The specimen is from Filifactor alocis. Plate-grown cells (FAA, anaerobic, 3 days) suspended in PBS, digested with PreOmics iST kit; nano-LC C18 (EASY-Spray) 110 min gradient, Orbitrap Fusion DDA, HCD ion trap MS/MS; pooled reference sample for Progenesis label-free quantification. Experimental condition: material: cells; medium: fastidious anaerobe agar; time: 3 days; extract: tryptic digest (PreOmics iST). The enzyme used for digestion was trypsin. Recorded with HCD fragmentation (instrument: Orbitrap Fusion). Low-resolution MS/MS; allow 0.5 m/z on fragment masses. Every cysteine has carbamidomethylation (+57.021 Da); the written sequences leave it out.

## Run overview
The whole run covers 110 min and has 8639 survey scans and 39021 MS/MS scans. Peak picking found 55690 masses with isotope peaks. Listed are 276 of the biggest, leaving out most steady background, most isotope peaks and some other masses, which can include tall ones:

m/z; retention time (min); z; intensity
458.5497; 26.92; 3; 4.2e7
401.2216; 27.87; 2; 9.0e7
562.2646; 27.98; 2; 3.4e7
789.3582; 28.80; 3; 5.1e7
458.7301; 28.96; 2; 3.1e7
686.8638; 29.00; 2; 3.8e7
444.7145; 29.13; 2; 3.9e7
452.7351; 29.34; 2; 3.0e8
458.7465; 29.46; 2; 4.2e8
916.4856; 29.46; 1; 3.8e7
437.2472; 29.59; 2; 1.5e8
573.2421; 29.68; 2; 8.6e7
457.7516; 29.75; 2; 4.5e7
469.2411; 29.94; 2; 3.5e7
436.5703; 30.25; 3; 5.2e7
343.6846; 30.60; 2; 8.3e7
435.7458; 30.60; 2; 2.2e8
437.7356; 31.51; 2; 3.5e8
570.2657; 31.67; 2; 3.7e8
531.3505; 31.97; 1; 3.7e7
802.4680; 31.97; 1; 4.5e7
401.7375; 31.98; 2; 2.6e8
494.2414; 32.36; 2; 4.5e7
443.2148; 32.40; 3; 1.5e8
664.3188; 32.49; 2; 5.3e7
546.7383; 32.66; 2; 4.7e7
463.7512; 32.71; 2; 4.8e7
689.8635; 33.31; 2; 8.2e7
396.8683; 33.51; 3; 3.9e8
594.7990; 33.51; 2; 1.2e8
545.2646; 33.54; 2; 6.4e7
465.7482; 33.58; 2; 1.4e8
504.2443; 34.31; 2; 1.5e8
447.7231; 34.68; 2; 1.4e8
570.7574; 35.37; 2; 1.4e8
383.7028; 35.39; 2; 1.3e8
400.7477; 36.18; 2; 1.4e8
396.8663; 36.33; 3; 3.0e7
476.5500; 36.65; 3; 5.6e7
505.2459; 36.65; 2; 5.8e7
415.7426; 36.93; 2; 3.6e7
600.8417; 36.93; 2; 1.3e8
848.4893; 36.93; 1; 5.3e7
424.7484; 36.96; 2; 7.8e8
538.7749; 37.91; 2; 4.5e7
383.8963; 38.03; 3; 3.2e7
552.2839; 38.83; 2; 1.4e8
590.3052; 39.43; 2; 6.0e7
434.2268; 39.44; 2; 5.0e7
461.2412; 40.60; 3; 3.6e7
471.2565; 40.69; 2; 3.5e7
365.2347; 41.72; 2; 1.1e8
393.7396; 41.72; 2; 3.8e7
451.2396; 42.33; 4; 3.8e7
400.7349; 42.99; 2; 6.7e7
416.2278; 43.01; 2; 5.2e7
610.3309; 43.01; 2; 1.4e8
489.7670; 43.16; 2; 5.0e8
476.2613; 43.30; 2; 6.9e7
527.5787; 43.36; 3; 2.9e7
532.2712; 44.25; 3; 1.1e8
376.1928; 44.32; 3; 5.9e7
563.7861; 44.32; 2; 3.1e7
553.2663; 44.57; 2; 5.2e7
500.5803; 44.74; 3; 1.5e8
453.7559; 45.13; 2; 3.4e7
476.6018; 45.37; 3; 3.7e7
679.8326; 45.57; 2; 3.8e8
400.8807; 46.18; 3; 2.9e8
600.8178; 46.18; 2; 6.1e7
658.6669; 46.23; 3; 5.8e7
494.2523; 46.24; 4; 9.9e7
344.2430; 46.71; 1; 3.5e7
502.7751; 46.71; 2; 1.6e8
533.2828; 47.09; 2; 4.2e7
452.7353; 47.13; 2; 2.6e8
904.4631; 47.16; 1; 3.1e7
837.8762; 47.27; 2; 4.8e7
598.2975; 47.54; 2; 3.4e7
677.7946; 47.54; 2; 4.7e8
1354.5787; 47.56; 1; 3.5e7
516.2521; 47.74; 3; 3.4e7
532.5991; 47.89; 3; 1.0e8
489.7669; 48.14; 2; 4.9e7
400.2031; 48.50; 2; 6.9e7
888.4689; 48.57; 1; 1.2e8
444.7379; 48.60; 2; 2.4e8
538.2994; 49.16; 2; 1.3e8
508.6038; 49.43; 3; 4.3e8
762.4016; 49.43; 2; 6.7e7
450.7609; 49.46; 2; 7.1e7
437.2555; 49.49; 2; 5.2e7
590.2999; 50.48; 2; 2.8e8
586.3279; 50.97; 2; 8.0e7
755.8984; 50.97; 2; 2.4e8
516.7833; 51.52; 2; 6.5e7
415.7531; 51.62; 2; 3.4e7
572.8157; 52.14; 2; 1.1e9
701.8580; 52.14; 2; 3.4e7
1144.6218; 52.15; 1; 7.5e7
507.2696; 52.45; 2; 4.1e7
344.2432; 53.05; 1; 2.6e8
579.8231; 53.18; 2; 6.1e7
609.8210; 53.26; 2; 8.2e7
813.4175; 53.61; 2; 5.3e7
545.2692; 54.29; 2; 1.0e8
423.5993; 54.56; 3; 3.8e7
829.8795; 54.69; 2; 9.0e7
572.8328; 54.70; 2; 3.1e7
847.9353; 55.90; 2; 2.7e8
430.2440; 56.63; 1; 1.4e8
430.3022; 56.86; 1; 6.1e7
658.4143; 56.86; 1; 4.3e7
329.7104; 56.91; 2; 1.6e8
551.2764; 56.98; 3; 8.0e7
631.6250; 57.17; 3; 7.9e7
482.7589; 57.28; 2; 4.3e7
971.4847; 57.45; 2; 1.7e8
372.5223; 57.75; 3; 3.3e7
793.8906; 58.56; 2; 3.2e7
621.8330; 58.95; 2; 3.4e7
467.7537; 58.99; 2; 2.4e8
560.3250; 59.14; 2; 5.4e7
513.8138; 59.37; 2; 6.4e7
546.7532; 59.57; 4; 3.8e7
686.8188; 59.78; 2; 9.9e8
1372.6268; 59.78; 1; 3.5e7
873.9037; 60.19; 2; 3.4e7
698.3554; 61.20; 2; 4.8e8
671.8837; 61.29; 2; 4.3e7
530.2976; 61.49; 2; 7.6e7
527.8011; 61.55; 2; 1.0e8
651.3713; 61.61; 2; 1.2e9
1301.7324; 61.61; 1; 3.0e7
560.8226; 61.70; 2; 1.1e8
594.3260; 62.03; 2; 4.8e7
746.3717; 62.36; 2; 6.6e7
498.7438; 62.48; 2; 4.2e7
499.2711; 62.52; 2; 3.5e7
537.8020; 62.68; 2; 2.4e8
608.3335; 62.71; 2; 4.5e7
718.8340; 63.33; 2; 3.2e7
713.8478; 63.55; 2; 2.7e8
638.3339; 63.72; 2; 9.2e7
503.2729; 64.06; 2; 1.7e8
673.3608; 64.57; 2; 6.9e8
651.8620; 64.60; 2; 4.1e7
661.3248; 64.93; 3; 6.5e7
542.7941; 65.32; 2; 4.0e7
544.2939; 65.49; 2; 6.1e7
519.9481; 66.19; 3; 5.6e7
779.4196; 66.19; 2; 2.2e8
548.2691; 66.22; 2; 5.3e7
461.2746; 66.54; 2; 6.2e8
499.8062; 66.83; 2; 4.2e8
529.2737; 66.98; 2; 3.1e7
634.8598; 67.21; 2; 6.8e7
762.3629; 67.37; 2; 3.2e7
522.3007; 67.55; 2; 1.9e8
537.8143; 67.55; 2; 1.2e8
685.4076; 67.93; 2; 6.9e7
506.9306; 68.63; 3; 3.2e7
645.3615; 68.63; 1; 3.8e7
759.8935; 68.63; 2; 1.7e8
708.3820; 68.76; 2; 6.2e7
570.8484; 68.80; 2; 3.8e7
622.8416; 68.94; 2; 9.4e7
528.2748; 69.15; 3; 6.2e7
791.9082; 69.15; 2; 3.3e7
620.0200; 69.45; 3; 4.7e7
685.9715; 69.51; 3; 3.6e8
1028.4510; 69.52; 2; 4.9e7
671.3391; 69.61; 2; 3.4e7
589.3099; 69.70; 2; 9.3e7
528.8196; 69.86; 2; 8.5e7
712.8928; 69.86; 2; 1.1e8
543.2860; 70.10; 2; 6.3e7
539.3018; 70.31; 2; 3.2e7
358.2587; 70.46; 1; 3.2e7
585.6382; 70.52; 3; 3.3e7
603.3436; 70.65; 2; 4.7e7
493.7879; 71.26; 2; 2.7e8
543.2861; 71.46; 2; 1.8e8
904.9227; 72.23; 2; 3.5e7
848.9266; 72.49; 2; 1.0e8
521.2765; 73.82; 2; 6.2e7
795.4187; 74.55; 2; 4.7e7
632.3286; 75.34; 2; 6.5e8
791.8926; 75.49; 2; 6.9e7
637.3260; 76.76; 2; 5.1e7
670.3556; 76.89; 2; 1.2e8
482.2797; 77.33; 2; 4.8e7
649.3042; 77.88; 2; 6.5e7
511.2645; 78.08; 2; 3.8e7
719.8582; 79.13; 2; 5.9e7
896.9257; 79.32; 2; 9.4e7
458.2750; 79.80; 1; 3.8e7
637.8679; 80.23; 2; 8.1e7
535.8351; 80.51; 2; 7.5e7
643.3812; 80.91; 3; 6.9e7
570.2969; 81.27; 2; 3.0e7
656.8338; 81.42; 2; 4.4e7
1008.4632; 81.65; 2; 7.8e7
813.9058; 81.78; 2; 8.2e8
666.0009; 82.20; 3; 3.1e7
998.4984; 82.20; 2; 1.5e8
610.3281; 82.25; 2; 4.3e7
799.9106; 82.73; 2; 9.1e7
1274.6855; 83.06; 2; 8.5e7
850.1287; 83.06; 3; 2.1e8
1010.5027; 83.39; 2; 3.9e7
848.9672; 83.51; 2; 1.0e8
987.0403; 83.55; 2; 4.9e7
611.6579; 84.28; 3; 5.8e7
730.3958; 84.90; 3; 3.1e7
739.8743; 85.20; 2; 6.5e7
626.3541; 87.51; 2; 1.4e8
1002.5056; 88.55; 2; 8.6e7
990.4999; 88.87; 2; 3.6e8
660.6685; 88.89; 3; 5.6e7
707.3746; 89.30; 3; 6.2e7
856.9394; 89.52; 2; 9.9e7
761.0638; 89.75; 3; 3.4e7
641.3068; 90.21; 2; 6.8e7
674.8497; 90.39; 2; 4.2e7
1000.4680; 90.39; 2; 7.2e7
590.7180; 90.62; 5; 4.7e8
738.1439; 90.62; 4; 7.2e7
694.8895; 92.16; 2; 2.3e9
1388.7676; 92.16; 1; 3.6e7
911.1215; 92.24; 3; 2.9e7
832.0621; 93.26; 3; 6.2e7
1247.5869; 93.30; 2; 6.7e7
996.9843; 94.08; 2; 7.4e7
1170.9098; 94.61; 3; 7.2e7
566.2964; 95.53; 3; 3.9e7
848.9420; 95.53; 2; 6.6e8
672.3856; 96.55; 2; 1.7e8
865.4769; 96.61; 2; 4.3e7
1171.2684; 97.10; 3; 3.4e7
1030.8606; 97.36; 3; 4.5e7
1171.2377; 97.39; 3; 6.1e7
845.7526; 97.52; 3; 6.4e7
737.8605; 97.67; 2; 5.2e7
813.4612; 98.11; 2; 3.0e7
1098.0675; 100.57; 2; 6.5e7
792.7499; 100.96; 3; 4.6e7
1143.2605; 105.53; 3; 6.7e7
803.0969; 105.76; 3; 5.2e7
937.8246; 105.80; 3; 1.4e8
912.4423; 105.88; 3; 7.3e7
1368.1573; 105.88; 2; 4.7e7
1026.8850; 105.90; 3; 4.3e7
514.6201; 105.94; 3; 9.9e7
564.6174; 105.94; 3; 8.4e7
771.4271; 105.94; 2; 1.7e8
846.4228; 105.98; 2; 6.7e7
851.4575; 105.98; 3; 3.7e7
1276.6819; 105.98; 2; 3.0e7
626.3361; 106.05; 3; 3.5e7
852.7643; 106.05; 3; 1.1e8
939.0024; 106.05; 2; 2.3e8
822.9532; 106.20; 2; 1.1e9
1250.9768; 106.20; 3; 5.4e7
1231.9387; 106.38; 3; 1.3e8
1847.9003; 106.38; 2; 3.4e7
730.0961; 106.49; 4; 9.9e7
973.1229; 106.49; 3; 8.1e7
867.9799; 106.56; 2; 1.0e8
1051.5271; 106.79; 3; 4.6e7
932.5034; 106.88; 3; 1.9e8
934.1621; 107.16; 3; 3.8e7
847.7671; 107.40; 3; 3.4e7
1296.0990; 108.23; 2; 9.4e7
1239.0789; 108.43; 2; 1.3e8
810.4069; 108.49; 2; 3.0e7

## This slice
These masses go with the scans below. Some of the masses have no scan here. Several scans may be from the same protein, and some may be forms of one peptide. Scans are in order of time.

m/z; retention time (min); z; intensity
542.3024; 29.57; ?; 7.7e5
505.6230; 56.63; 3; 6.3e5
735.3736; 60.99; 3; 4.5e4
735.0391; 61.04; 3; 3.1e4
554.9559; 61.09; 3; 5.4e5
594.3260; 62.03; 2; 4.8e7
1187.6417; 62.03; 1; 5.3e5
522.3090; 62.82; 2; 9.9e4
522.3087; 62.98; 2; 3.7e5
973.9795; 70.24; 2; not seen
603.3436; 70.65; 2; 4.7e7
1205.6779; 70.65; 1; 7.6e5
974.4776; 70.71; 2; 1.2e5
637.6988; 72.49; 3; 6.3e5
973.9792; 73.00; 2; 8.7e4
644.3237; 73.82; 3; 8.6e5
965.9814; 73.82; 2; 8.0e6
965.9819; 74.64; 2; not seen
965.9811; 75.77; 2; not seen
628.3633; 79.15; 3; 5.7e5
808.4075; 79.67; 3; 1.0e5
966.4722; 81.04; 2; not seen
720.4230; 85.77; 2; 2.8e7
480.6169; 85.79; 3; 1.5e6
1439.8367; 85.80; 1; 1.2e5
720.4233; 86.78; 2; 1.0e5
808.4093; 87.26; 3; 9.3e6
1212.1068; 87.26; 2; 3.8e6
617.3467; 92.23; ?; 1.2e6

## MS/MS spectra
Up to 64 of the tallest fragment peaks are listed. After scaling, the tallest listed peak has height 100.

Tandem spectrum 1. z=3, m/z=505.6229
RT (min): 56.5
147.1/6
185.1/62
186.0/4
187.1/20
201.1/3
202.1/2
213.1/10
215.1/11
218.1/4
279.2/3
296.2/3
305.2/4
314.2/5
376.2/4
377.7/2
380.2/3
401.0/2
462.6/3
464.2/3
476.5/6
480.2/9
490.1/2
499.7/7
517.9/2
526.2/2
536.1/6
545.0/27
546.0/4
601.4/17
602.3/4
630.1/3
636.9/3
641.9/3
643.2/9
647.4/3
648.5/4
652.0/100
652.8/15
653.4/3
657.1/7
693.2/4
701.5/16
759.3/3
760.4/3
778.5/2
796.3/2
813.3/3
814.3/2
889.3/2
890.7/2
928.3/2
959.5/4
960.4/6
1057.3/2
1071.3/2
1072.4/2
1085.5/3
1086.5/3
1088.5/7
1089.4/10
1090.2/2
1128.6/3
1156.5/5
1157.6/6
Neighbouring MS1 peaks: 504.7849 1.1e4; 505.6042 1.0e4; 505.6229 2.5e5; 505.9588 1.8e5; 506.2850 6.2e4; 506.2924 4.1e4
Peaks accounted for: y1 = 147.1, y2 = 218.1, y3 = 305.2, y4 = 376.2, y7^2 = 380.2, y9 = 959.5, y9^2 = 480.2, y10 = 1088.5, y10^2 = 545.0, y11^2 = 601.4, y12^2 = 652.0, y13^2 = 701.5, b2 = 213.1, b3 = 314.2, y2-17 = 201.1, b3-18 = 296.2, a2 = 185.1, y12-18^2 or y12-17^2 = 643.2
Suggested sequence: LVTLEAELRNASAK (99%)

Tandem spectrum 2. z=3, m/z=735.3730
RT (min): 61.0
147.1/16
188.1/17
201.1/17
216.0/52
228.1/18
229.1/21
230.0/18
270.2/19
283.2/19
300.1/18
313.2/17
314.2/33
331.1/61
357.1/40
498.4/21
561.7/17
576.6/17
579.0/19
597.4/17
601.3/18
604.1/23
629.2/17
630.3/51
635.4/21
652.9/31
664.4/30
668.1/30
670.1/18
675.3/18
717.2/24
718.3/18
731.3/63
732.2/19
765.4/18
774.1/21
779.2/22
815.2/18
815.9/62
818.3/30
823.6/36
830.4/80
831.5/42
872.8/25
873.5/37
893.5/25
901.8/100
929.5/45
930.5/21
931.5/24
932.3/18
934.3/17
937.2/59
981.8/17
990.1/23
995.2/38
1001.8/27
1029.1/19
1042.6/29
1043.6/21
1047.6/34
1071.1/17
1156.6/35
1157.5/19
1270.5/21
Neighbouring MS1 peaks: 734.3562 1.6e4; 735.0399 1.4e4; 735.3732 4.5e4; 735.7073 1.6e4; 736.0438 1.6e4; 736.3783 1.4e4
Peaks accounted for: y1 = 147.1, y6 = 630.3, y7 = 731.3, y8 = 830.4, y9 = 929.5, y10 = 1042.6, y11 = 1156.6, y11^2 = 579.0, y12^2 = 635.4, y14^2 = 765.4, y15^2 = 815.9, y16^2 = 872.8, y17^2 = 901.8, y18^2 = 937.2, b2 = 216.0, b3 = 331.1, b7 = 675.3, b9 = 934.3, b20^2 = 1029.1, a2 = 188.1, y7 iso1 = 732.2, y8 iso1 = 831.5, y9 iso1 = 930.5, y10 iso1 = 1043.6, y11 iso1 = 1157.5
Suggested sequence: TNDAGDTMQLNLVVTPNKGSK with an M+1 precursor (80%) / TNDAGDTMQLN[+0.9840]LVVTPNKGSK (15%) / TNDAGDTMQ[+0.9840]LNLVVTPNKGSK (5%)

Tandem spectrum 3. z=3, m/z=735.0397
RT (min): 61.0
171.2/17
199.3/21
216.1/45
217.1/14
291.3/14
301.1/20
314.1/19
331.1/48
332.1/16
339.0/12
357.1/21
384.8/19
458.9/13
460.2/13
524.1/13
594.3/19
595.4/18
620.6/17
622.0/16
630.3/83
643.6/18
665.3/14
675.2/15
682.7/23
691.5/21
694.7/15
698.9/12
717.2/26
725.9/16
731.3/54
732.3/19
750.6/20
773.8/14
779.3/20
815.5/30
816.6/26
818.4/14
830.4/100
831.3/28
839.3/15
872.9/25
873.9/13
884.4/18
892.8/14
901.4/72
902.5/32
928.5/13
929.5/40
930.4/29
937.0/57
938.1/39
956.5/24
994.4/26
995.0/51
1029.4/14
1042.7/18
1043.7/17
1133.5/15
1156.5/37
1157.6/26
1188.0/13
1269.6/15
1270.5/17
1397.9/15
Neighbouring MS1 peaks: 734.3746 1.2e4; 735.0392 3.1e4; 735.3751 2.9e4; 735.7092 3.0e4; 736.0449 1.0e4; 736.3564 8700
Peaks accounted for: y3 = 291.3, y6 = 630.3, y7 = 731.3, y8 = 830.4, y9 = 929.5, y11 = 1156.5, y12 = 1269.6, y13 = 1397.9, y15^2 = 815.5, y16^2 = 872.9, y17^2 = 901.4, y18^2 = 937.0, y19^2 = 994.4, b2 = 216.1, b3 = 331.1, b7 = 675.2, b10^2 = 524.1, b3-17 = 314.1, b10-18 or b20^2 = 1029.4, y10 or y20-18^2 = 1042.7, y7 iso1 = 732.3, y8 iso1 = 831.3, y9 iso1 = 930.4, y11 iso1 = 1157.6
Suggested sequence: TNDAGDTMQLNLVVTPNKGSK (99%)

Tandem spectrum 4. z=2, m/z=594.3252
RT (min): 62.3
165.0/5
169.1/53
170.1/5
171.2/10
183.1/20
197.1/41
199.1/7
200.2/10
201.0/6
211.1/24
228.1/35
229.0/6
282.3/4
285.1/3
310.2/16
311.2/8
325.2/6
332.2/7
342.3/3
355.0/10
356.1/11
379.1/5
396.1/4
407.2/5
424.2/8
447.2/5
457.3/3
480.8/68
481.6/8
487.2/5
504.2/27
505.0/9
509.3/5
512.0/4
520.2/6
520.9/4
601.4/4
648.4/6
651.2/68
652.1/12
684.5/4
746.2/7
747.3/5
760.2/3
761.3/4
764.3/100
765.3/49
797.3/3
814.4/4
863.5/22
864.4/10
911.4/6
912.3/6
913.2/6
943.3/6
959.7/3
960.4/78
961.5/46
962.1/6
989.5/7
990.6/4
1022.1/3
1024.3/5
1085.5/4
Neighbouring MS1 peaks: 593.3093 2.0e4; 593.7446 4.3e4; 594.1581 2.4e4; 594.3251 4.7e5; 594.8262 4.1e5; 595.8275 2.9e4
Peaks accounted for: y3 = 332.2, y4 = 447.2, y5 = 504.2, y6 = 651.2, y7 = 764.3, y8 = 863.5, y9 = 960.4, y9^2 = 480.8, b2 = 228.1, b3 = 325.2, b4 = 424.2, y5-17 = 487.2, y7-18 = 746.2, y9-17 = 943.3, b2-17 = 211.1, b4-17 = 407.2, b5-17 = 520.2, a4 = 396.1, a5 = 509.3, a2 or y2-18 = 200.2, y6 iso1 = 652.1, y7 iso1 = 765.3, y8 iso1 = 864.4, y9 iso1 = 961.5
Suggested sequence: LNPVLFGDNAK (99%)

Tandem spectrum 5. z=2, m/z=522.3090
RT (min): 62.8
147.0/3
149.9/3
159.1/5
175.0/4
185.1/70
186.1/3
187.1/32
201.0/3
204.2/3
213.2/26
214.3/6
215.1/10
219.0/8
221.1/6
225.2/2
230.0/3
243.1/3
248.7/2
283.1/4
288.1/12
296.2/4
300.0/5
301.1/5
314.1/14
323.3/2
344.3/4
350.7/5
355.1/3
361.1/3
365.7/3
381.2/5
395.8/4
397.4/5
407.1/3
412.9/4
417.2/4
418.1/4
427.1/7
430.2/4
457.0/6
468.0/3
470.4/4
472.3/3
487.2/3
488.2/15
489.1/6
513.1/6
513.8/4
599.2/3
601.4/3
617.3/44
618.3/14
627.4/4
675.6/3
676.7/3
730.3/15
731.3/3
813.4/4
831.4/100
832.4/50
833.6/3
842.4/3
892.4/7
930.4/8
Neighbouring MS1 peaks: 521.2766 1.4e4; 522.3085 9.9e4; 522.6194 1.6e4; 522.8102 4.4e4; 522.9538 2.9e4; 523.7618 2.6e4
Against scan 1, the neutral mass is about 471.24 Da lighter. Recurring here: scan 1's b2 and b3. Shifted by that mass: scan 1's y9 to 488.2 (y4 here), y10 to 617.3 (y5 here).
Peaks accounted for: y1 = 175.0, y2 = 288.1, y3 = 417.2, y4 = 488.2, y5 = 617.3, y6 = 730.3, y7 = 831.4, y8 = 930.4, b2 = 213.2, b3 = 314.1, b4 = 427.1, b6 = 627.4, y7-18 = 813.4, b3-18 = 296.2, a2 = 185.1, y4 iso1 = 489.1, y5 iso1 = 618.3, y6 iso1 = 731.3, y7 iso1 = 832.4
Suggested sequence: LVTLEAELR (99%)

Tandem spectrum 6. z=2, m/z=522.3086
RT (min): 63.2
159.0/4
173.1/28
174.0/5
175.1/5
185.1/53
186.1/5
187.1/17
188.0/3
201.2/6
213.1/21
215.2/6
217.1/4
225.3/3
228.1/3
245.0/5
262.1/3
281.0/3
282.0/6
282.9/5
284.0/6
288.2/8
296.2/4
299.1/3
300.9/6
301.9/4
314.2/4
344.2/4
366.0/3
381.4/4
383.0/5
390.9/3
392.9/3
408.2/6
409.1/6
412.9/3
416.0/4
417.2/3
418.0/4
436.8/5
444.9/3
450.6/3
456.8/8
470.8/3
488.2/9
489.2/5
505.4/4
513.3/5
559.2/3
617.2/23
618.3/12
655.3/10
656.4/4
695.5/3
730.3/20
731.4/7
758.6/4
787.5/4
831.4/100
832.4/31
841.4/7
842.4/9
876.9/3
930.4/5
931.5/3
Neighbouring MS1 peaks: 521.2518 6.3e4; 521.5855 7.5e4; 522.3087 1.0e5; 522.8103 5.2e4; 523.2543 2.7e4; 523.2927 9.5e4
Same precursor as scan 5 and at about the same time. The peaks in common include that scan's y1, y2, y3, y4, y5, y6, y7 and y8.
Peaks accounted for: y1 = 175.1, y2 = 288.2, y3 = 417.2, y4 = 488.2, y5 = 617.2, y6 = 730.3, y7 = 831.4, y8 = 930.4, b2 = 213.1, b3 = 314.2, y8-18^2 = 456.8, b3-18 = 296.2, a2 = 185.1, y5 iso1 = 618.3, y6 iso1 = 731.4, y7 iso1 = 832.4, y8 iso1 = 931.5
Suggested sequence: LVTLEAELR (99%)

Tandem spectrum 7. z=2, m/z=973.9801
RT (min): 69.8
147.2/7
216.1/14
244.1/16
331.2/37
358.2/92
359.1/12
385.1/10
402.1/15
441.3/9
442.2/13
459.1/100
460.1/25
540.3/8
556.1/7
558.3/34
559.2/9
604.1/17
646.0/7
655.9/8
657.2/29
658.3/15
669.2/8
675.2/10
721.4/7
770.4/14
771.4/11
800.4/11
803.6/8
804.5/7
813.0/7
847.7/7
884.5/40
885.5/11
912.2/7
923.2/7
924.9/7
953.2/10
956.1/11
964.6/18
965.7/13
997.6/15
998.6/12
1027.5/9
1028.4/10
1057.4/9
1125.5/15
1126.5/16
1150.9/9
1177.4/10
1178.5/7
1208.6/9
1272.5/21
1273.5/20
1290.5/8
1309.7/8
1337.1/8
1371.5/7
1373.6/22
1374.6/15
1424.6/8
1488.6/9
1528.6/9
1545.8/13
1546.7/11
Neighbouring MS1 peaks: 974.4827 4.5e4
Against scan 3, the neutral mass is about 256.15 Da lighter. The peaks in common include that scan's b2, b3 and b7.
Peaks accounted for: y1 = 147.2, y3 = 358.2, y5 = 558.3, y7 = 770.4, y8 = 884.5, y9 = 997.6, y12 = 1373.6, y14 = 1545.8, b2 = 216.1, b3 = 331.2, b4 = 402.1, b7 = 675.2, b11 = 1177.4, b12 = 1290.5, b14 = 1488.6, y2-17 = 244.1, y5-18 = 540.3, b4-17 = 385.1, b6-18 = 556.1, b7-18 = 657.2, b13-18 = 1371.5, y4-18 or b5-18 = 441.3, b5-17 or y4-17 = 442.2, b5 or y4 = 459.1, b12-18 or y11 = 1272.5, y3 iso1 = 359.1, y5 iso1 = 559.2, b7-18 iso1 = 658.3, y8 iso1 = 885.5, b11 iso1 = 1178.5, y12 iso1 = 1374.6, y14 iso1 = 1546.7
Suggested sequence: TNDAGDTM[+15.9949]QLNLVVTPNK (99%)

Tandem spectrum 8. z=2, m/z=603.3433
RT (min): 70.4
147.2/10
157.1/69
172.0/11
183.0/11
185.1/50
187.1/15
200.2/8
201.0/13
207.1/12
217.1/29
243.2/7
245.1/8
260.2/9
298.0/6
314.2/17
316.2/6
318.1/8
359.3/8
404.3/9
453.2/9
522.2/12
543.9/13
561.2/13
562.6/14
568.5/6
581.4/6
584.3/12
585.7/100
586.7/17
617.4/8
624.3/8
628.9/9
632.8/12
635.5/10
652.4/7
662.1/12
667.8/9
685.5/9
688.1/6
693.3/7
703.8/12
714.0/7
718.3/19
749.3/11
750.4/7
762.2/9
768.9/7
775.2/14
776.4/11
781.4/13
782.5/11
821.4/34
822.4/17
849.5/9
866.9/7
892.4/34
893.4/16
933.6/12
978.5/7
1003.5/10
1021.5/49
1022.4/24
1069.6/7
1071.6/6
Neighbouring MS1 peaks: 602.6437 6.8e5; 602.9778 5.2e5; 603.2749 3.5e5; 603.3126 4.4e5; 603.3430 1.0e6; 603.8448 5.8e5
Peaks accounted for: y1 = 147.2, y2 = 260.2, y3 = 359.3, y4 = 522.2, y7 = 821.4, y8 = 892.4, y9 = 1021.5, b2 = 185.1, b3 = 314.2, y2-17 = 243.2, y9-18 = 1003.5, a2 = 157.1, y7 iso1 = 822.4, y8 iso1 = 893.4, y9 iso1 = 1022.4
Suggested sequence: ALEAGELYVLK (99%)

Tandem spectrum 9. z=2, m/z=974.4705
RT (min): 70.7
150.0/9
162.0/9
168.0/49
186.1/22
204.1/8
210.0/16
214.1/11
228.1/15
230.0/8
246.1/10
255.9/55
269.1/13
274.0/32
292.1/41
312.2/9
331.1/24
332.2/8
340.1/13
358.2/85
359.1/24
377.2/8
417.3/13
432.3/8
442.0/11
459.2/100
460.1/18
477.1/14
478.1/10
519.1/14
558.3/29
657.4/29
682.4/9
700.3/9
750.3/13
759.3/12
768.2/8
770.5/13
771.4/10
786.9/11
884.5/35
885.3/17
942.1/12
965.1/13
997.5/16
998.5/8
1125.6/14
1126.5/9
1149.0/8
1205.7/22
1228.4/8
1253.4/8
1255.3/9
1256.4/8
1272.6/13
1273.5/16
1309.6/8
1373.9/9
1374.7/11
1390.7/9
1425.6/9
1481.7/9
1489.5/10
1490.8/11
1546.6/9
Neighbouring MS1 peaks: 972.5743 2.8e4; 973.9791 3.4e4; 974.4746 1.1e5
Relative to scan 7, the neutral mass is about 0.98 Da heavier. Recurring here: scan 7's y3, y5, y7, y8 and y9.
Peaks accounted for: y3 = 358.2, y4 = 459.2, y5 = 558.3, y6 = 657.4, y7 = 770.5, y8 = 884.5, y9 = 997.5, y10 = 1125.6, y11 = 1272.6, b5 = 460.1, b13 = 1390.7, b14 = 1489.5, y3-18 = 340.1, b12-18 = 1273.5, y3 iso1 = 359.1, y8 iso1 = 885.3, y9 iso1 = 998.5, y10 iso1 = 1126.5
Suggested sequence: TN[+0.9840]DAGDTM[+15.9949]QLNLVVTPNK (85%) / TNDAGDTM[+15.9949]Q[+0.9840]LNLVVTPNK (5%)

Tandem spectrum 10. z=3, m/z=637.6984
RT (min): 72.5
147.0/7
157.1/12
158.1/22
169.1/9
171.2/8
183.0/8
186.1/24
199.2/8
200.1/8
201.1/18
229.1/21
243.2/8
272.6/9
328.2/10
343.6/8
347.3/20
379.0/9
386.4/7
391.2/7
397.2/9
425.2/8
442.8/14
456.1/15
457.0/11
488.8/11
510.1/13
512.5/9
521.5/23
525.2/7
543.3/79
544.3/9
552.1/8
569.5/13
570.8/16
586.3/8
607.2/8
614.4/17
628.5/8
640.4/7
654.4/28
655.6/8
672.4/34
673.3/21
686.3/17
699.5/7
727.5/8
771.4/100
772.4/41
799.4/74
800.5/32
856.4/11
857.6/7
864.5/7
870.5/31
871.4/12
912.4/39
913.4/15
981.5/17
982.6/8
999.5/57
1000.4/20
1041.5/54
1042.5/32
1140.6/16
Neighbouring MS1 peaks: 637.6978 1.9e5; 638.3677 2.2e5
Peaks accounted for: y1 = 147.0, y3 = 347.3, y5 = 543.3, y6 = 672.4, y7 = 771.4, y7^2 = 386.4, y8 = 870.5, y9 = 999.5, b2 = 186.1, b7 = 686.3, b7^2 = 343.6, b8 = 799.4, b9 = 912.4, b10 = 1041.5, b10^2 = 521.5, b11 = 1140.6, b11^2 = 570.8, y2-17 = 229.1, y6-18 = 654.4, y9-18 = 981.5, b2-17 = 169.1, b10-18^2 = 512.5, a2 = 158.1, y5 iso1 = 544.3, y6-18 iso1 = 655.6, y7 iso1 = 772.4, b8 iso1 = 800.5, y8 iso1 = 871.4, b9 iso1 = 913.4, y9 iso1 = 1000.4, b10 iso1 = 1042.5
Suggested sequence: NASAKVDLIEVVEPVTVK (99%)

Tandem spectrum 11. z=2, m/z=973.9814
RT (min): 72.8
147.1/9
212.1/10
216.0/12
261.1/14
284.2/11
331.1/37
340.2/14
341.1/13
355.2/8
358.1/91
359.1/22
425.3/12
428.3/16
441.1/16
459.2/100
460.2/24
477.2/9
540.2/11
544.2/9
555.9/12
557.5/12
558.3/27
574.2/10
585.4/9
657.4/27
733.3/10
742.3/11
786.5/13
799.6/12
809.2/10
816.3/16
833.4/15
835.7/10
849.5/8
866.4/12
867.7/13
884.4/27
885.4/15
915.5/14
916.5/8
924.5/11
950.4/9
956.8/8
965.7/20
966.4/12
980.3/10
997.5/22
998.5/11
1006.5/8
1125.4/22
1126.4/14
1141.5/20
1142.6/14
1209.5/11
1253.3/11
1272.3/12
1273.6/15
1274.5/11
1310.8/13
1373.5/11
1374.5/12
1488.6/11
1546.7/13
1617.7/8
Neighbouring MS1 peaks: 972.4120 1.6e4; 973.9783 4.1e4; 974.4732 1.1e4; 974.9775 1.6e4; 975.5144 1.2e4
The same precursor as scan 7, but 3 min later. Shared peaks include scan 7's b2, b3, y1, y3, y5, y8 and y9.
Peaks accounted for: y1 = 147.1, y2 = 261.1, y3 = 358.1, y5 = 558.3, y6 = 657.4, y8 = 884.4, y9 = 997.5, b2 = 216.0, b3 = 331.1, b6 = 574.2, b9 = 950.4, y3-18 = 340.2, y5-18 = 540.2, b5-18 = 441.1, b12-17 = 1273.6, y4 or b5 = 459.2, y16^2 or y8-18 = 866.4, b14 or y13 = 1488.6, y3 iso1 = 359.1, y8 iso1 = 885.4, y9 iso1 = 998.5, b12-17 iso1 = 1274.5
Suggested sequence: TNDAGDTM[+15.9949]QLNLVVTPNK (99%)

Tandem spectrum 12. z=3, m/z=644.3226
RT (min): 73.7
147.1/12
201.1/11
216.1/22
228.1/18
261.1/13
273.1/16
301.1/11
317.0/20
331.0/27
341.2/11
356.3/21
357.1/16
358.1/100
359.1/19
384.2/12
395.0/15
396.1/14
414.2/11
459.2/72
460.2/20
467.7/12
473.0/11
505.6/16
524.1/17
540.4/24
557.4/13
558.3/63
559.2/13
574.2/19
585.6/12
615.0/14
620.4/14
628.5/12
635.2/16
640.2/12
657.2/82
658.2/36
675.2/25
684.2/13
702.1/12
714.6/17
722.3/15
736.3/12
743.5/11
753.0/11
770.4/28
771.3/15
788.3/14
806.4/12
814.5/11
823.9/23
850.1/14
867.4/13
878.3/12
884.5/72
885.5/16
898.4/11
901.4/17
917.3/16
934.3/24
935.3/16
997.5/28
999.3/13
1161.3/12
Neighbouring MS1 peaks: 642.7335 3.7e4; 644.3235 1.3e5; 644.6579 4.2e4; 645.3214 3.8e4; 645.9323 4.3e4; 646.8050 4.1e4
Against scan 7, this peptide measures about 16.00 Da lighter. Shared peaks include scan 7's b3, b7, y1, y3, y5, y7, y8 and y9.
Peaks accounted for: y1 = 147.1, y2 = 261.1, y3 = 358.1, y4 = 459.2, y5 = 558.3, y7 = 770.4, y8 = 884.5, y9 = 997.5, b2 = 216.1, b3 = 331.0, b6 = 574.2, b7 = 675.2, b8 = 806.4, b9 = 934.3, b9^2 = 467.7, b10^2 = 524.1, y8-17 = 867.4, b8-18 = 788.3, y6 or b7-18 = 657.2, y3 iso1 = 359.1, y4 iso1 = 460.2, y5 iso1 = 559.2, y7 iso1 = 771.3, y8 iso1 = 885.5, b9 iso1 = 935.3
Suggested sequence: TNDAGDTMQLNLVVTPNK (99%)

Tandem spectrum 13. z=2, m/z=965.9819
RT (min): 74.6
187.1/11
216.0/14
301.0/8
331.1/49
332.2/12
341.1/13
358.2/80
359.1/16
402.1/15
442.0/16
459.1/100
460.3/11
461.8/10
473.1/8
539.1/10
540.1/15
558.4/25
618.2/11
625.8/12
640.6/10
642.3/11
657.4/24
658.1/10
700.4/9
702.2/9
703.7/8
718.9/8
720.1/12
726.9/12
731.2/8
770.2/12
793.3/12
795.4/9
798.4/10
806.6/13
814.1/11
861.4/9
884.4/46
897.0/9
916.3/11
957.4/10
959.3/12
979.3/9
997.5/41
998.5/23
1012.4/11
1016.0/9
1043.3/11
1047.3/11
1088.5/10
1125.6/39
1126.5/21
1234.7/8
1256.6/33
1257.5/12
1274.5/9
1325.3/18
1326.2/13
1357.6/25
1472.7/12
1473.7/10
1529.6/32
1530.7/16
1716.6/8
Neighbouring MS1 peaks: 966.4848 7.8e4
The same neutral mass as scan 12, at another charge. The peaks in common include that scan's b2, b3, y3, y5, y7, y8 and y9.
Peaks accounted for: y3 = 358.2, y5 = 558.4, y6 = 657.4, y7 = 770.2, y8 = 884.4, y9 = 997.5, y10 = 1125.6, y11 = 1256.6, y12 = 1357.6, y14 = 1529.6, b2 = 216.0, b3 = 331.1, b4 = 402.1, b10 = 1047.3, b12 = 1274.5, y3-17 = 341.1, b5-17 = 442.0, b9-18 = 916.3, b5 or y4 = 459.1, b14 or y13 = 1472.7, y3 iso1 = 359.1, y9 iso1 = 998.5, y10 iso1 = 1126.5, y11 iso1 = 1257.5, y14 iso1 = 1530.7
Suggested sequence: TNDAGDTMQLNLVVTPNK (99%)

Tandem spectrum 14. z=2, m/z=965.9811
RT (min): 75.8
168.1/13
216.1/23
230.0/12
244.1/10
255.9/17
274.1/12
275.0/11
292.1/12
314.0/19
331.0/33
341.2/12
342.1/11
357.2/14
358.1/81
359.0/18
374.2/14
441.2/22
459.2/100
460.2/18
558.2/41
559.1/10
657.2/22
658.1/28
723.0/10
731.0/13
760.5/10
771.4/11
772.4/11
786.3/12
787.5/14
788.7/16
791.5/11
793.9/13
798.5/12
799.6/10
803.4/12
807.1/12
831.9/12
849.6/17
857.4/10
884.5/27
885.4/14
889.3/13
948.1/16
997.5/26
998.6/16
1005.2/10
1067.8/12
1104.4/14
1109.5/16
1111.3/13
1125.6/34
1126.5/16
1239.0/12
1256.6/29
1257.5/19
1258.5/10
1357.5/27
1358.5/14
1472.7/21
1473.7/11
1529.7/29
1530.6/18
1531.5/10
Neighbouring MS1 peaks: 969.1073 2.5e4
The same precursor as scan 13. The peaks in common include scan 13's y3, y5, y8, y9, y10, y11, y12 and y14.
Peaks accounted for: y3 = 358.1, y4 = 459.2, y5 = 558.2, y8 = 884.5, y9 = 997.5, y10 = 1125.6, y11 = 1256.6, y12 = 1357.5, y13 = 1472.7, y14 = 1529.7, b2 = 216.1, b3 = 331.0, y2-17 = 244.1, y3-17 = 341.2, b3-17 = 314.0, b7-17 = 658.1, a4 = 374.2, y4-18 or b5-18 = 441.2, y6 or b7-18 = 657.2, y3 iso1 = 359.0, y4 iso1 = 460.2, y5 iso1 = 559.1, y8 iso1 = 885.4, y9 iso1 = 998.6, y10 iso1 = 1126.5, y11 iso1 = 1257.5, y12 iso1 = 1358.5, y13 iso1 = 1473.7, y14 iso1 = 1530.6
Suggested sequence: TNDAGDTMQLNLVVTPNK (99%)

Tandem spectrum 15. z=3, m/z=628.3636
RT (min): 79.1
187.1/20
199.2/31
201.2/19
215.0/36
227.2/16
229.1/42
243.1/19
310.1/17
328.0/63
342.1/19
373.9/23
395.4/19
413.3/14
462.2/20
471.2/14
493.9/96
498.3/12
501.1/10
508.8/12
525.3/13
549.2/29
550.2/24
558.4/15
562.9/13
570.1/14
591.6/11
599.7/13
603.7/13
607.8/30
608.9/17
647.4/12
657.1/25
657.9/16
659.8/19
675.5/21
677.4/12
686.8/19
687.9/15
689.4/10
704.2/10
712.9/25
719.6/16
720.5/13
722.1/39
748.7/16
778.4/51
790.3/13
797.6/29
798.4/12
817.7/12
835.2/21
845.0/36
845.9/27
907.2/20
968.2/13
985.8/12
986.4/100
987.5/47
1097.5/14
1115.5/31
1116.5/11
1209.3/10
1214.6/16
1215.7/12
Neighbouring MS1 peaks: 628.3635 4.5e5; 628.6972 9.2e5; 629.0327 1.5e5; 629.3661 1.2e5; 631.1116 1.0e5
Peaks accounted for: y4 = 462.2, y6 = 689.4, y7 = 790.3, y9 = 986.4, y9^2 = 493.9, y10 = 1115.5, y10^2 = 558.4, y11 = 1214.6, y11^2 = 607.8, y12^2 = 657.1, y13^2 = 722.1, y14^2 = 778.4, y15^2 = 835.2, b2 = 215.0, b3 = 328.0, b5 = 570.1, b12^2 = 647.4, y2-17 = 229.1, y10-18 = 1097.5, b3-18 = 310.1, a2 = 187.1, y9 iso1 = 987.5, y10 iso1 = 1116.5, y11 iso1 = 1215.7
Suggested sequence: VDLIEVVEPVTVKN[+0.9840]TVK (95%)

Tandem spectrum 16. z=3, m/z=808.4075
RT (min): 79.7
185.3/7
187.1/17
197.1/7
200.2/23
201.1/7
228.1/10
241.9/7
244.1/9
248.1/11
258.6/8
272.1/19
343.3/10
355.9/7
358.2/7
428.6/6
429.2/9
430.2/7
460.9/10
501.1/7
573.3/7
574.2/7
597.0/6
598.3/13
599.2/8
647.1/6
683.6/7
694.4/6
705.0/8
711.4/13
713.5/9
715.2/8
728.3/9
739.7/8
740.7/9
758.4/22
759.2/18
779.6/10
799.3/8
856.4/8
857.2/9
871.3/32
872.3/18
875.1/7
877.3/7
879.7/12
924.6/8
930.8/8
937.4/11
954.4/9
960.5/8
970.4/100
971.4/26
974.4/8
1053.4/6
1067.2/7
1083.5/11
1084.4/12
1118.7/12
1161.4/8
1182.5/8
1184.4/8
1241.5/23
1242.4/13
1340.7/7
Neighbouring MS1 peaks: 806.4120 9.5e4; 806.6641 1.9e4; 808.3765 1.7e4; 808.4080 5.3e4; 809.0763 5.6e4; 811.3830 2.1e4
Peaks accounted for: y2 = 272.1, y6 = 758.4, y7 = 871.3, y8 = 970.4, y10 = 1184.4, y11 = 1241.5, y12 = 1340.7, y15^2 = 857.2, b2 = 228.1, b6 = 598.3, b7 = 711.4, b9 = 954.4, b10 = 1083.5, b11 = 1182.5, b7-17 = 694.4, b9-17 = 937.4, a2 = 200.2, y7 iso1 = 872.3, y8 iso1 = 971.4, y11 iso1 = 1242.4
Suggested sequence: NIQGGQLNEEVGDVVIEEVEPR (99%)

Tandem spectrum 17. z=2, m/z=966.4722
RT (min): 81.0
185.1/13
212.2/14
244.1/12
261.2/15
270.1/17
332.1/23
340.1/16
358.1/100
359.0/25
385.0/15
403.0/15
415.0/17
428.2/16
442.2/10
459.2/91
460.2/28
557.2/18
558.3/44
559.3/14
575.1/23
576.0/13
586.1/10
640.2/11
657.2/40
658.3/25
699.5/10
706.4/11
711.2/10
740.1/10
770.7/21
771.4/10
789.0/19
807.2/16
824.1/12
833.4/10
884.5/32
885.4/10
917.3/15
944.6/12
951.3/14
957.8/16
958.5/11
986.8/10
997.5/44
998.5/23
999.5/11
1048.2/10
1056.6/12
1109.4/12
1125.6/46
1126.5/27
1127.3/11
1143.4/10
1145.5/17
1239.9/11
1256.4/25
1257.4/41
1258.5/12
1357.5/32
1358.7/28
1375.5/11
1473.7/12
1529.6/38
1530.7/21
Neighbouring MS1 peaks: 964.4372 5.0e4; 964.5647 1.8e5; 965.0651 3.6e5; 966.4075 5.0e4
Against scan 13, this peptide measures about 0.98 Da heavier. Shared peaks include that scan's y3, y5, y6, y8, y9, y10 and y14.
Peaks accounted for: y2 = 261.2, y3 = 358.1, y4 = 459.2, y5 = 558.3, y6 = 657.2, y8 = 884.5, y9 = 997.5, y10 = 1125.6, y14 = 1529.6, b3 = 332.1, b4 = 403.0, b6 = 575.1, b8 = 807.2, b10 = 1048.2, b14 = 1473.7, y2-17 = 244.1, y3-18 = 340.1, y6-17 = 640.2, b9-18 = 917.3, y4-17 or b5-18 = 442.2, b13-17 or y12 = 1357.5, y3 iso1 = 359.0, y5 iso1 = 559.3, y8 iso1 = 885.4, y9 iso1 = 998.5, y10 iso1 = 1126.5, y14 iso1 = 1530.7
Suggested sequence: TN[+0.9840]DAGDTMQLNLVVTPNK (98%)

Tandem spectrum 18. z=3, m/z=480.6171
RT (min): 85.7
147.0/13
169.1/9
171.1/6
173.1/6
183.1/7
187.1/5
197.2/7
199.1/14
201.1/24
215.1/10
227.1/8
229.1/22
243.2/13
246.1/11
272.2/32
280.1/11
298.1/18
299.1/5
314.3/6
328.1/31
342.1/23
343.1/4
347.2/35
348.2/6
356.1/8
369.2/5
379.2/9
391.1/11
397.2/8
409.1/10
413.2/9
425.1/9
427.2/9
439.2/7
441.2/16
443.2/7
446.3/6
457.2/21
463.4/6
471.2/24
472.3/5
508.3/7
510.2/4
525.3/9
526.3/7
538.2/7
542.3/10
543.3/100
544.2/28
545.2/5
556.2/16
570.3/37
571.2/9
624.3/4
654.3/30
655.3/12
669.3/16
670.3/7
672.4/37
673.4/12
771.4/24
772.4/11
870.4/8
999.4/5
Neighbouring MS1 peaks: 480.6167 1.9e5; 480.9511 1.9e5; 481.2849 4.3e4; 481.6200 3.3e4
Against scan 10, this peptide measures about 471.24 Da lighter. The peaks in common include scan 10's y1, y3, y5, y6, y7, y8 and y9. Shifted by that mass: that scan's b7 to 215.1 (b2 here), b8 to 328.1 (b3 here), b9 to 441.2 (b4 here), b10 to 570.3 (b5 here), b11 to 669.3 (b6 here).
Peaks accounted for: y1 = 147.0, y2 = 246.1, y3 = 347.2, y4 = 446.3, y5 = 543.3, y5^2 = 272.2, y6 = 672.4, y7 = 771.4, y8 = 870.4, y9 = 999.4, b2 = 215.1, b3 = 328.1, b4 = 441.2, b5 = 570.3, b6 = 669.3, y2-17 = 229.1, y5-18 = 525.3, y6-18 = 654.3, b10-18^2 = 538.2, a2 = 187.1, a4 = 413.2, a5 = 542.3, y5 iso1 = 544.2, b5 iso1 = 571.2, y6-18 iso1 = 655.3, b6 iso1 = 670.3, y6 iso1 = 673.4, y7 iso1 = 772.4
Suggested sequence: VDLIEVVEPVTVK (99%)

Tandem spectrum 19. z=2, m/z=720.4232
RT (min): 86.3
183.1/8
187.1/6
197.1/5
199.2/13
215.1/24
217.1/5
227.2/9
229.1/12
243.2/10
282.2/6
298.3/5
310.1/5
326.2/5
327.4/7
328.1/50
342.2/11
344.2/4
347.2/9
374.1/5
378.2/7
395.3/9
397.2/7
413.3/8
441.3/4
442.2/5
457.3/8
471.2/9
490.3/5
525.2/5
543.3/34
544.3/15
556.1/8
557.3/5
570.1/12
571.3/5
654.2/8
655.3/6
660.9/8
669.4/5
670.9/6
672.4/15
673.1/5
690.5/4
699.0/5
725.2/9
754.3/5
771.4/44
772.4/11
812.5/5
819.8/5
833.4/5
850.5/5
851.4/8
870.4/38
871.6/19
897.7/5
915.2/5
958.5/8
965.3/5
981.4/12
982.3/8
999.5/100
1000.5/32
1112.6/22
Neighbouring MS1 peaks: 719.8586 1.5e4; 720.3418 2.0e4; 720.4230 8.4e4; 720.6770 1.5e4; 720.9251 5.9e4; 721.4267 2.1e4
The same neutral mass as scan 18, at another charge. The peaks in common include that scan's b5, b6, y3, y5, y6, y7, y8 and y9.
Peaks accounted for: y3 = 347.2, y5 = 543.3, y6 = 672.4, y7 = 771.4, y8 = 870.4, y9 = 999.5, y10 = 1112.6, y12^2 = 670.9, b2 = 215.1, b3 = 328.1, b4 = 441.3, b5 = 570.1, b6 = 669.4, y2-17 = 229.1, y5-18 = 525.2, y6-18 = 654.2, y7-17 = 754.3, b2-18 = 197.1, b3-18 = 310.1, a2 = 187.1, a4 = 413.3, y5 iso1 = 544.3, b5 iso1 = 571.3, y7 iso1 = 772.4, y8 iso1 = 871.6, y9 iso1 = 1000.5
Suggested sequence: VDLIEVVEPVTVK (99%)

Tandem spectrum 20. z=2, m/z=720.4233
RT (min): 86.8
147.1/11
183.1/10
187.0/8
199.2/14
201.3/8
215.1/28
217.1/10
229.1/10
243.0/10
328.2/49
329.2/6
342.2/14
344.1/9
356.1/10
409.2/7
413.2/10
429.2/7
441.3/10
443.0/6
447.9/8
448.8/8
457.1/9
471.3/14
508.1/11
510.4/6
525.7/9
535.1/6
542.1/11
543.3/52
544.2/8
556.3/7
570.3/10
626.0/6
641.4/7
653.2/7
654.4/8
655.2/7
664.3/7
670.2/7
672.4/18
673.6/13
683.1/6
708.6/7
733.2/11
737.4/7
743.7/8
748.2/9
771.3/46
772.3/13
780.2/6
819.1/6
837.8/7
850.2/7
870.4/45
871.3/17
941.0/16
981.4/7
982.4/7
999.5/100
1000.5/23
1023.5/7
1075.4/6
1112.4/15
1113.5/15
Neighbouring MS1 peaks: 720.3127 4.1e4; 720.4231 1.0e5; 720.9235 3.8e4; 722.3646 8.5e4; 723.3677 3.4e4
The same precursor as scan 19 and at about the same time. Recurring here: that scan's b4, b5, y5, y6, y7, y8, y9 and y10.
Peaks accounted for: y1 = 147.1, y5 = 543.3, y6 = 672.4, y7 = 771.3, y8 = 870.4, y9 = 999.5, y10 = 1112.4, b2 = 215.1, b3 = 328.2, b4 = 441.3, b5 = 570.3, y2-17 = 229.1, y4-17 = 429.2, y6-18 = 654.4, y9-18 = 981.4, y9-17 = 982.4, b10-18 = 1075.4, a2 = 187.0, a4 = 413.2, a6 = 641.4, y5 iso1 = 544.2, y7 iso1 = 772.3, y8 iso1 = 871.3, y9 iso1 = 1000.5
Suggested sequence: VDLIEVVEPVTVK (99%)

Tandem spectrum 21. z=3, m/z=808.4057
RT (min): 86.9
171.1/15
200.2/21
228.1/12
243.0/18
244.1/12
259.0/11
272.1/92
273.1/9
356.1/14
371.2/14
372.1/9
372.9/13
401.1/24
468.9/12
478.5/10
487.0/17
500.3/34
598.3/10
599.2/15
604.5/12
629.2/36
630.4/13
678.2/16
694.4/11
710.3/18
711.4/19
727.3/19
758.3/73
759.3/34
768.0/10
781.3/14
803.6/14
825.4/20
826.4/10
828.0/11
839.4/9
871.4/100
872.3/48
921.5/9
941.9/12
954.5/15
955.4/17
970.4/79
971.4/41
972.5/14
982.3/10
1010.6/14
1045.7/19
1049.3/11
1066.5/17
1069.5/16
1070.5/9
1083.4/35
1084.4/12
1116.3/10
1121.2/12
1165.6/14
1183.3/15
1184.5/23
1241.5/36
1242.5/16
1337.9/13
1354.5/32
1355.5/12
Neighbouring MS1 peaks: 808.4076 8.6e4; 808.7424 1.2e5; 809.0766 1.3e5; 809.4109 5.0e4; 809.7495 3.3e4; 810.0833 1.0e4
The same precursor as scan 16, but 7 min later. The peaks in common include that scan's b9, b10, y2, y6, y7, y8, y10 and y11.
Peaks accounted for: y2 = 272.1, y3 = 401.1, y4 = 500.3, y5 = 629.2, y6 = 758.3, y7 = 871.4, y8 = 970.4, y9 = 1069.5, y10 = 1184.5, y11 = 1241.5, b2 = 228.1, b3 = 356.1, b6 = 598.3, b7 = 711.4, b8 = 825.4, b9 = 954.5, b10 = 1083.4, b13 = 1354.5, b13^2 = 678.2, b14^2 = 727.3, b10-17 = 1066.5, b15-18^2 = 768.0, a2 = 200.2, y5 iso1 = 630.4, y6 iso1 = 759.3, b8 iso1 = 826.4, y7 iso1 = 872.3, y8 iso1 = 971.4, y9 iso1 = 1070.5, b10 iso1 = 1084.4, y11 iso1 = 1242.5, b13 iso1 = 1355.5
Suggested sequence: NIQGGQLNEEVGDVVIEEVEPR (99%)

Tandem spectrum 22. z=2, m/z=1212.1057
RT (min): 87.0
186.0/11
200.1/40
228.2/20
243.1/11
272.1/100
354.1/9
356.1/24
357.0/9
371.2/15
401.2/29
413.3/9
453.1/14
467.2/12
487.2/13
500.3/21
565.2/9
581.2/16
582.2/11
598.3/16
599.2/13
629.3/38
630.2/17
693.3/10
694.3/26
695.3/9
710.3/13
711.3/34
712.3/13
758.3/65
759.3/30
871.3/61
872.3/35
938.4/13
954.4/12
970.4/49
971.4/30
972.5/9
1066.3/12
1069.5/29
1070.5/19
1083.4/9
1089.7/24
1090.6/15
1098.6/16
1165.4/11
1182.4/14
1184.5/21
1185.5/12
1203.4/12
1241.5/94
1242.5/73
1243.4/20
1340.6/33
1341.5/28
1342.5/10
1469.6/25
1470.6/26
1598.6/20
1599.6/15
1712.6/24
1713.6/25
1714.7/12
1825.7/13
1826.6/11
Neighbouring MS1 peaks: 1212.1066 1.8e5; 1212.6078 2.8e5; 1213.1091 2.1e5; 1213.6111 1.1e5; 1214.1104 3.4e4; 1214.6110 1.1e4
Same neutral mass as scan 21, at another charge and at about the same time. Recurring here: that scan's y4, y5, y6, y7, y8, y9, y10 and y11.
Peaks accounted for: y2 = 272.1, y3 = 401.2, y4 = 500.3, y5 = 629.3, y6 = 758.3, y7 = 871.3, y8 = 970.4, y9 = 1069.5, y10 = 1184.5, y11 = 1241.5, y12 = 1340.6, y13 = 1469.6, y14 = 1598.6, y15 = 1712.6, y20^2 = 1098.6, b2 = 228.2, b3 = 356.1, b6 = 598.3, b7 = 711.3, b9 = 954.4, b10 = 1083.4, b11 = 1182.4, b5-17 = 453.1, b6-17 = 581.2, b7-18 = 693.3, b7-17 = 694.3, b10-17 = 1066.3, a2 = 200.1, y5 iso1 = 630.2, b7-17 iso1 = 695.3, b7 iso1 = 712.3, y6 iso1 = 759.3, y7 iso1 = 872.3, y8 iso1 = 971.4, y9 iso1 = 1070.5, y10 iso1 = 1185.5, y11 iso1 = 1242.5, y12 iso1 = 1341.5, y13 iso1 = 1470.6, y14 iso1 = 1599.6, y15 iso1 = 1713.6
Suggested sequence: NIQGGQLNEEVGDVVIEEVEPR (99%)

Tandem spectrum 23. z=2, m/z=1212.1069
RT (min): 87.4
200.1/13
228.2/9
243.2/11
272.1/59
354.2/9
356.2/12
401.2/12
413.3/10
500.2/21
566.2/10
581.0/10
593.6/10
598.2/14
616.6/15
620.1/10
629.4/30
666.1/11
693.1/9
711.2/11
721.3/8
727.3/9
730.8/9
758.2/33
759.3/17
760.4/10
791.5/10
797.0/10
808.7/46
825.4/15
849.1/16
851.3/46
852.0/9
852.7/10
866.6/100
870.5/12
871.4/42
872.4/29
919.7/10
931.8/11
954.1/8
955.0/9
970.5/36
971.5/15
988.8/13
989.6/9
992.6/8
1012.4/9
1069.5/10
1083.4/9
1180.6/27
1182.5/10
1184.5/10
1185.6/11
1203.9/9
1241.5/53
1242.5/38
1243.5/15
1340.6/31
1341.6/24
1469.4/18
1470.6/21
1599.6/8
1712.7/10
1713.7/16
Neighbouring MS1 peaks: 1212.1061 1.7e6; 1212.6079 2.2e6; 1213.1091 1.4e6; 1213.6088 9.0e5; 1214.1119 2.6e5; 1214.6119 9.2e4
Same neutral mass as scan 16, at another charge, but 8 min later. The peaks in common include scan 16's b11, y2, y6, y7, y8, y10, y11 and y12.
Peaks accounted for: y2 = 272.1, y3 = 401.2, y4 = 500.2, y5 = 629.4, y6 = 758.2, y7 = 871.4, y8 = 970.5, y9 = 1069.5, y10 = 1184.5, y11 = 1241.5, y12 = 1340.6, y15 = 1712.7, b2 = 228.2, b3 = 356.2, b4 = 413.3, b6 = 598.2, b7 = 711.2, b8 = 825.4, b10 = 1083.4, b11 = 1182.5, a2 = 200.1, y6 iso1 = 759.3, y7 iso1 = 872.4, y8 iso1 = 971.5, y11 iso1 = 1242.5, y12 iso1 = 1341.6
Suggested sequence: NIQGGQLNEEVGDVVIEEVEPR (99%)

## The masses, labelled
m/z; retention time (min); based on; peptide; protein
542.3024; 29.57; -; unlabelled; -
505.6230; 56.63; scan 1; LVTLEAELRNASAK; Copper amine oxidase domain protein (D6GTV7)
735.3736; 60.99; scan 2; TNDAGDTMQLNLVVTPNKGSK with an M+1 precursor (uncertain); Copper amine oxidase domain protein (D6GTV7)
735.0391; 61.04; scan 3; TNDAGDTMQLNLVVTPNKGSK; Copper amine oxidase domain protein (D6GTV7)
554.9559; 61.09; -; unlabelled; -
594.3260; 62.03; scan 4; LNPVLFGDNAK; Copper amine oxidase domain protein (D6GTV7)
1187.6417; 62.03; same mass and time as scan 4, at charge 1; LNPVLFGDNAK; Copper amine oxidase domain protein (D6GTV7)
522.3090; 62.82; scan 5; LVTLEAELR; Copper amine oxidase domain protein (D6GTV7)
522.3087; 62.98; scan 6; LVTLEAELR; Copper amine oxidase domain protein (D6GTV7)
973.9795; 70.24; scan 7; TNDAGDTM[+15.9949]QLNLVVTPNK; Copper amine oxidase domain protein (D6GTV7)
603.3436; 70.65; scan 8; ALEAGELYVLK; Copper amine oxidase domain protein (D6GTV7)
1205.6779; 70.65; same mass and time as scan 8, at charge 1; ALEAGELYVLK; Copper amine oxidase domain protein (D6GTV7)
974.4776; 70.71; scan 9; TN[+0.9840]DAGDTM[+15.9949]QLNLVVTPNK (site uncertain); Copper amine oxidase domain protein (D6GTV7)
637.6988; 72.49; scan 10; NASAKVDLIEVVEPVTVK; Copper amine oxidase domain protein (D6GTV7)
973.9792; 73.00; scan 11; TNDAGDTM[+15.9949]QLNLVVTPNK; Copper amine oxidase domain protein (D6GTV7)
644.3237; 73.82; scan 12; TNDAGDTMQLNLVVTPNK; Copper amine oxidase domain protein (D6GTV7)
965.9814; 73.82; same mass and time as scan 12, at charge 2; TNDAGDTMQLNLVVTPNK; Copper amine oxidase domain protein (D6GTV7)
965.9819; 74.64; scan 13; TNDAGDTMQLNLVVTPNK; Copper amine oxidase domain protein (D6GTV7)
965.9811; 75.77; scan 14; TNDAGDTMQLNLVVTPNK; Copper amine oxidase domain protein (D6GTV7)
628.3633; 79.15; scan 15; VDLIEVVEPVTVKN[+0.9840]TVK; Copper amine oxidase domain protein (D6GTV7)
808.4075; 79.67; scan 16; NIQGGQLNEEVGDVVIEEVEPR; Copper amine oxidase domain protein (D6GTV7)
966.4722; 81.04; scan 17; TN[+0.9840]DAGDTMQLNLVVTPNK; Copper amine oxidase domain protein (D6GTV7)
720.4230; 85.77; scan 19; VDLIEVVEPVTVK; Copper amine oxidase domain protein (D6GTV7)
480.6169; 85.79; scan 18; VDLIEVVEPVTVK; Copper amine oxidase domain protein (D6GTV7)
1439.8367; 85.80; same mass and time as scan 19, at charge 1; VDLIEVVEPVTVK; Copper amine oxidase domain protein (D6GTV7)
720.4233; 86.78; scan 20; VDLIEVVEPVTVK; Copper amine oxidase domain protein (D6GTV7)
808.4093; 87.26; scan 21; NIQGGQLNEEVGDVVIEEVEPR; Copper amine oxidase domain protein (D6GTV7)
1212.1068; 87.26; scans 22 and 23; NIQGGQLNEEVGDVVIEEVEPR; Copper amine oxidase domain protein (D6GTV7)
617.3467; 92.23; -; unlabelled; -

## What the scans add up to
- Scans 1, 2, 3, 4, 5, 6, 7, 8, 9, 10, 11, 12, 13, 14, 15, 16, 17, 18, 19, 20, 21, 22 and 23: 10 peptides of Copper amine oxidase domain protein (HMPREF0389_01546, D6GTV7). These scans cover residues 343-427 and 433-443 of its 667 residues.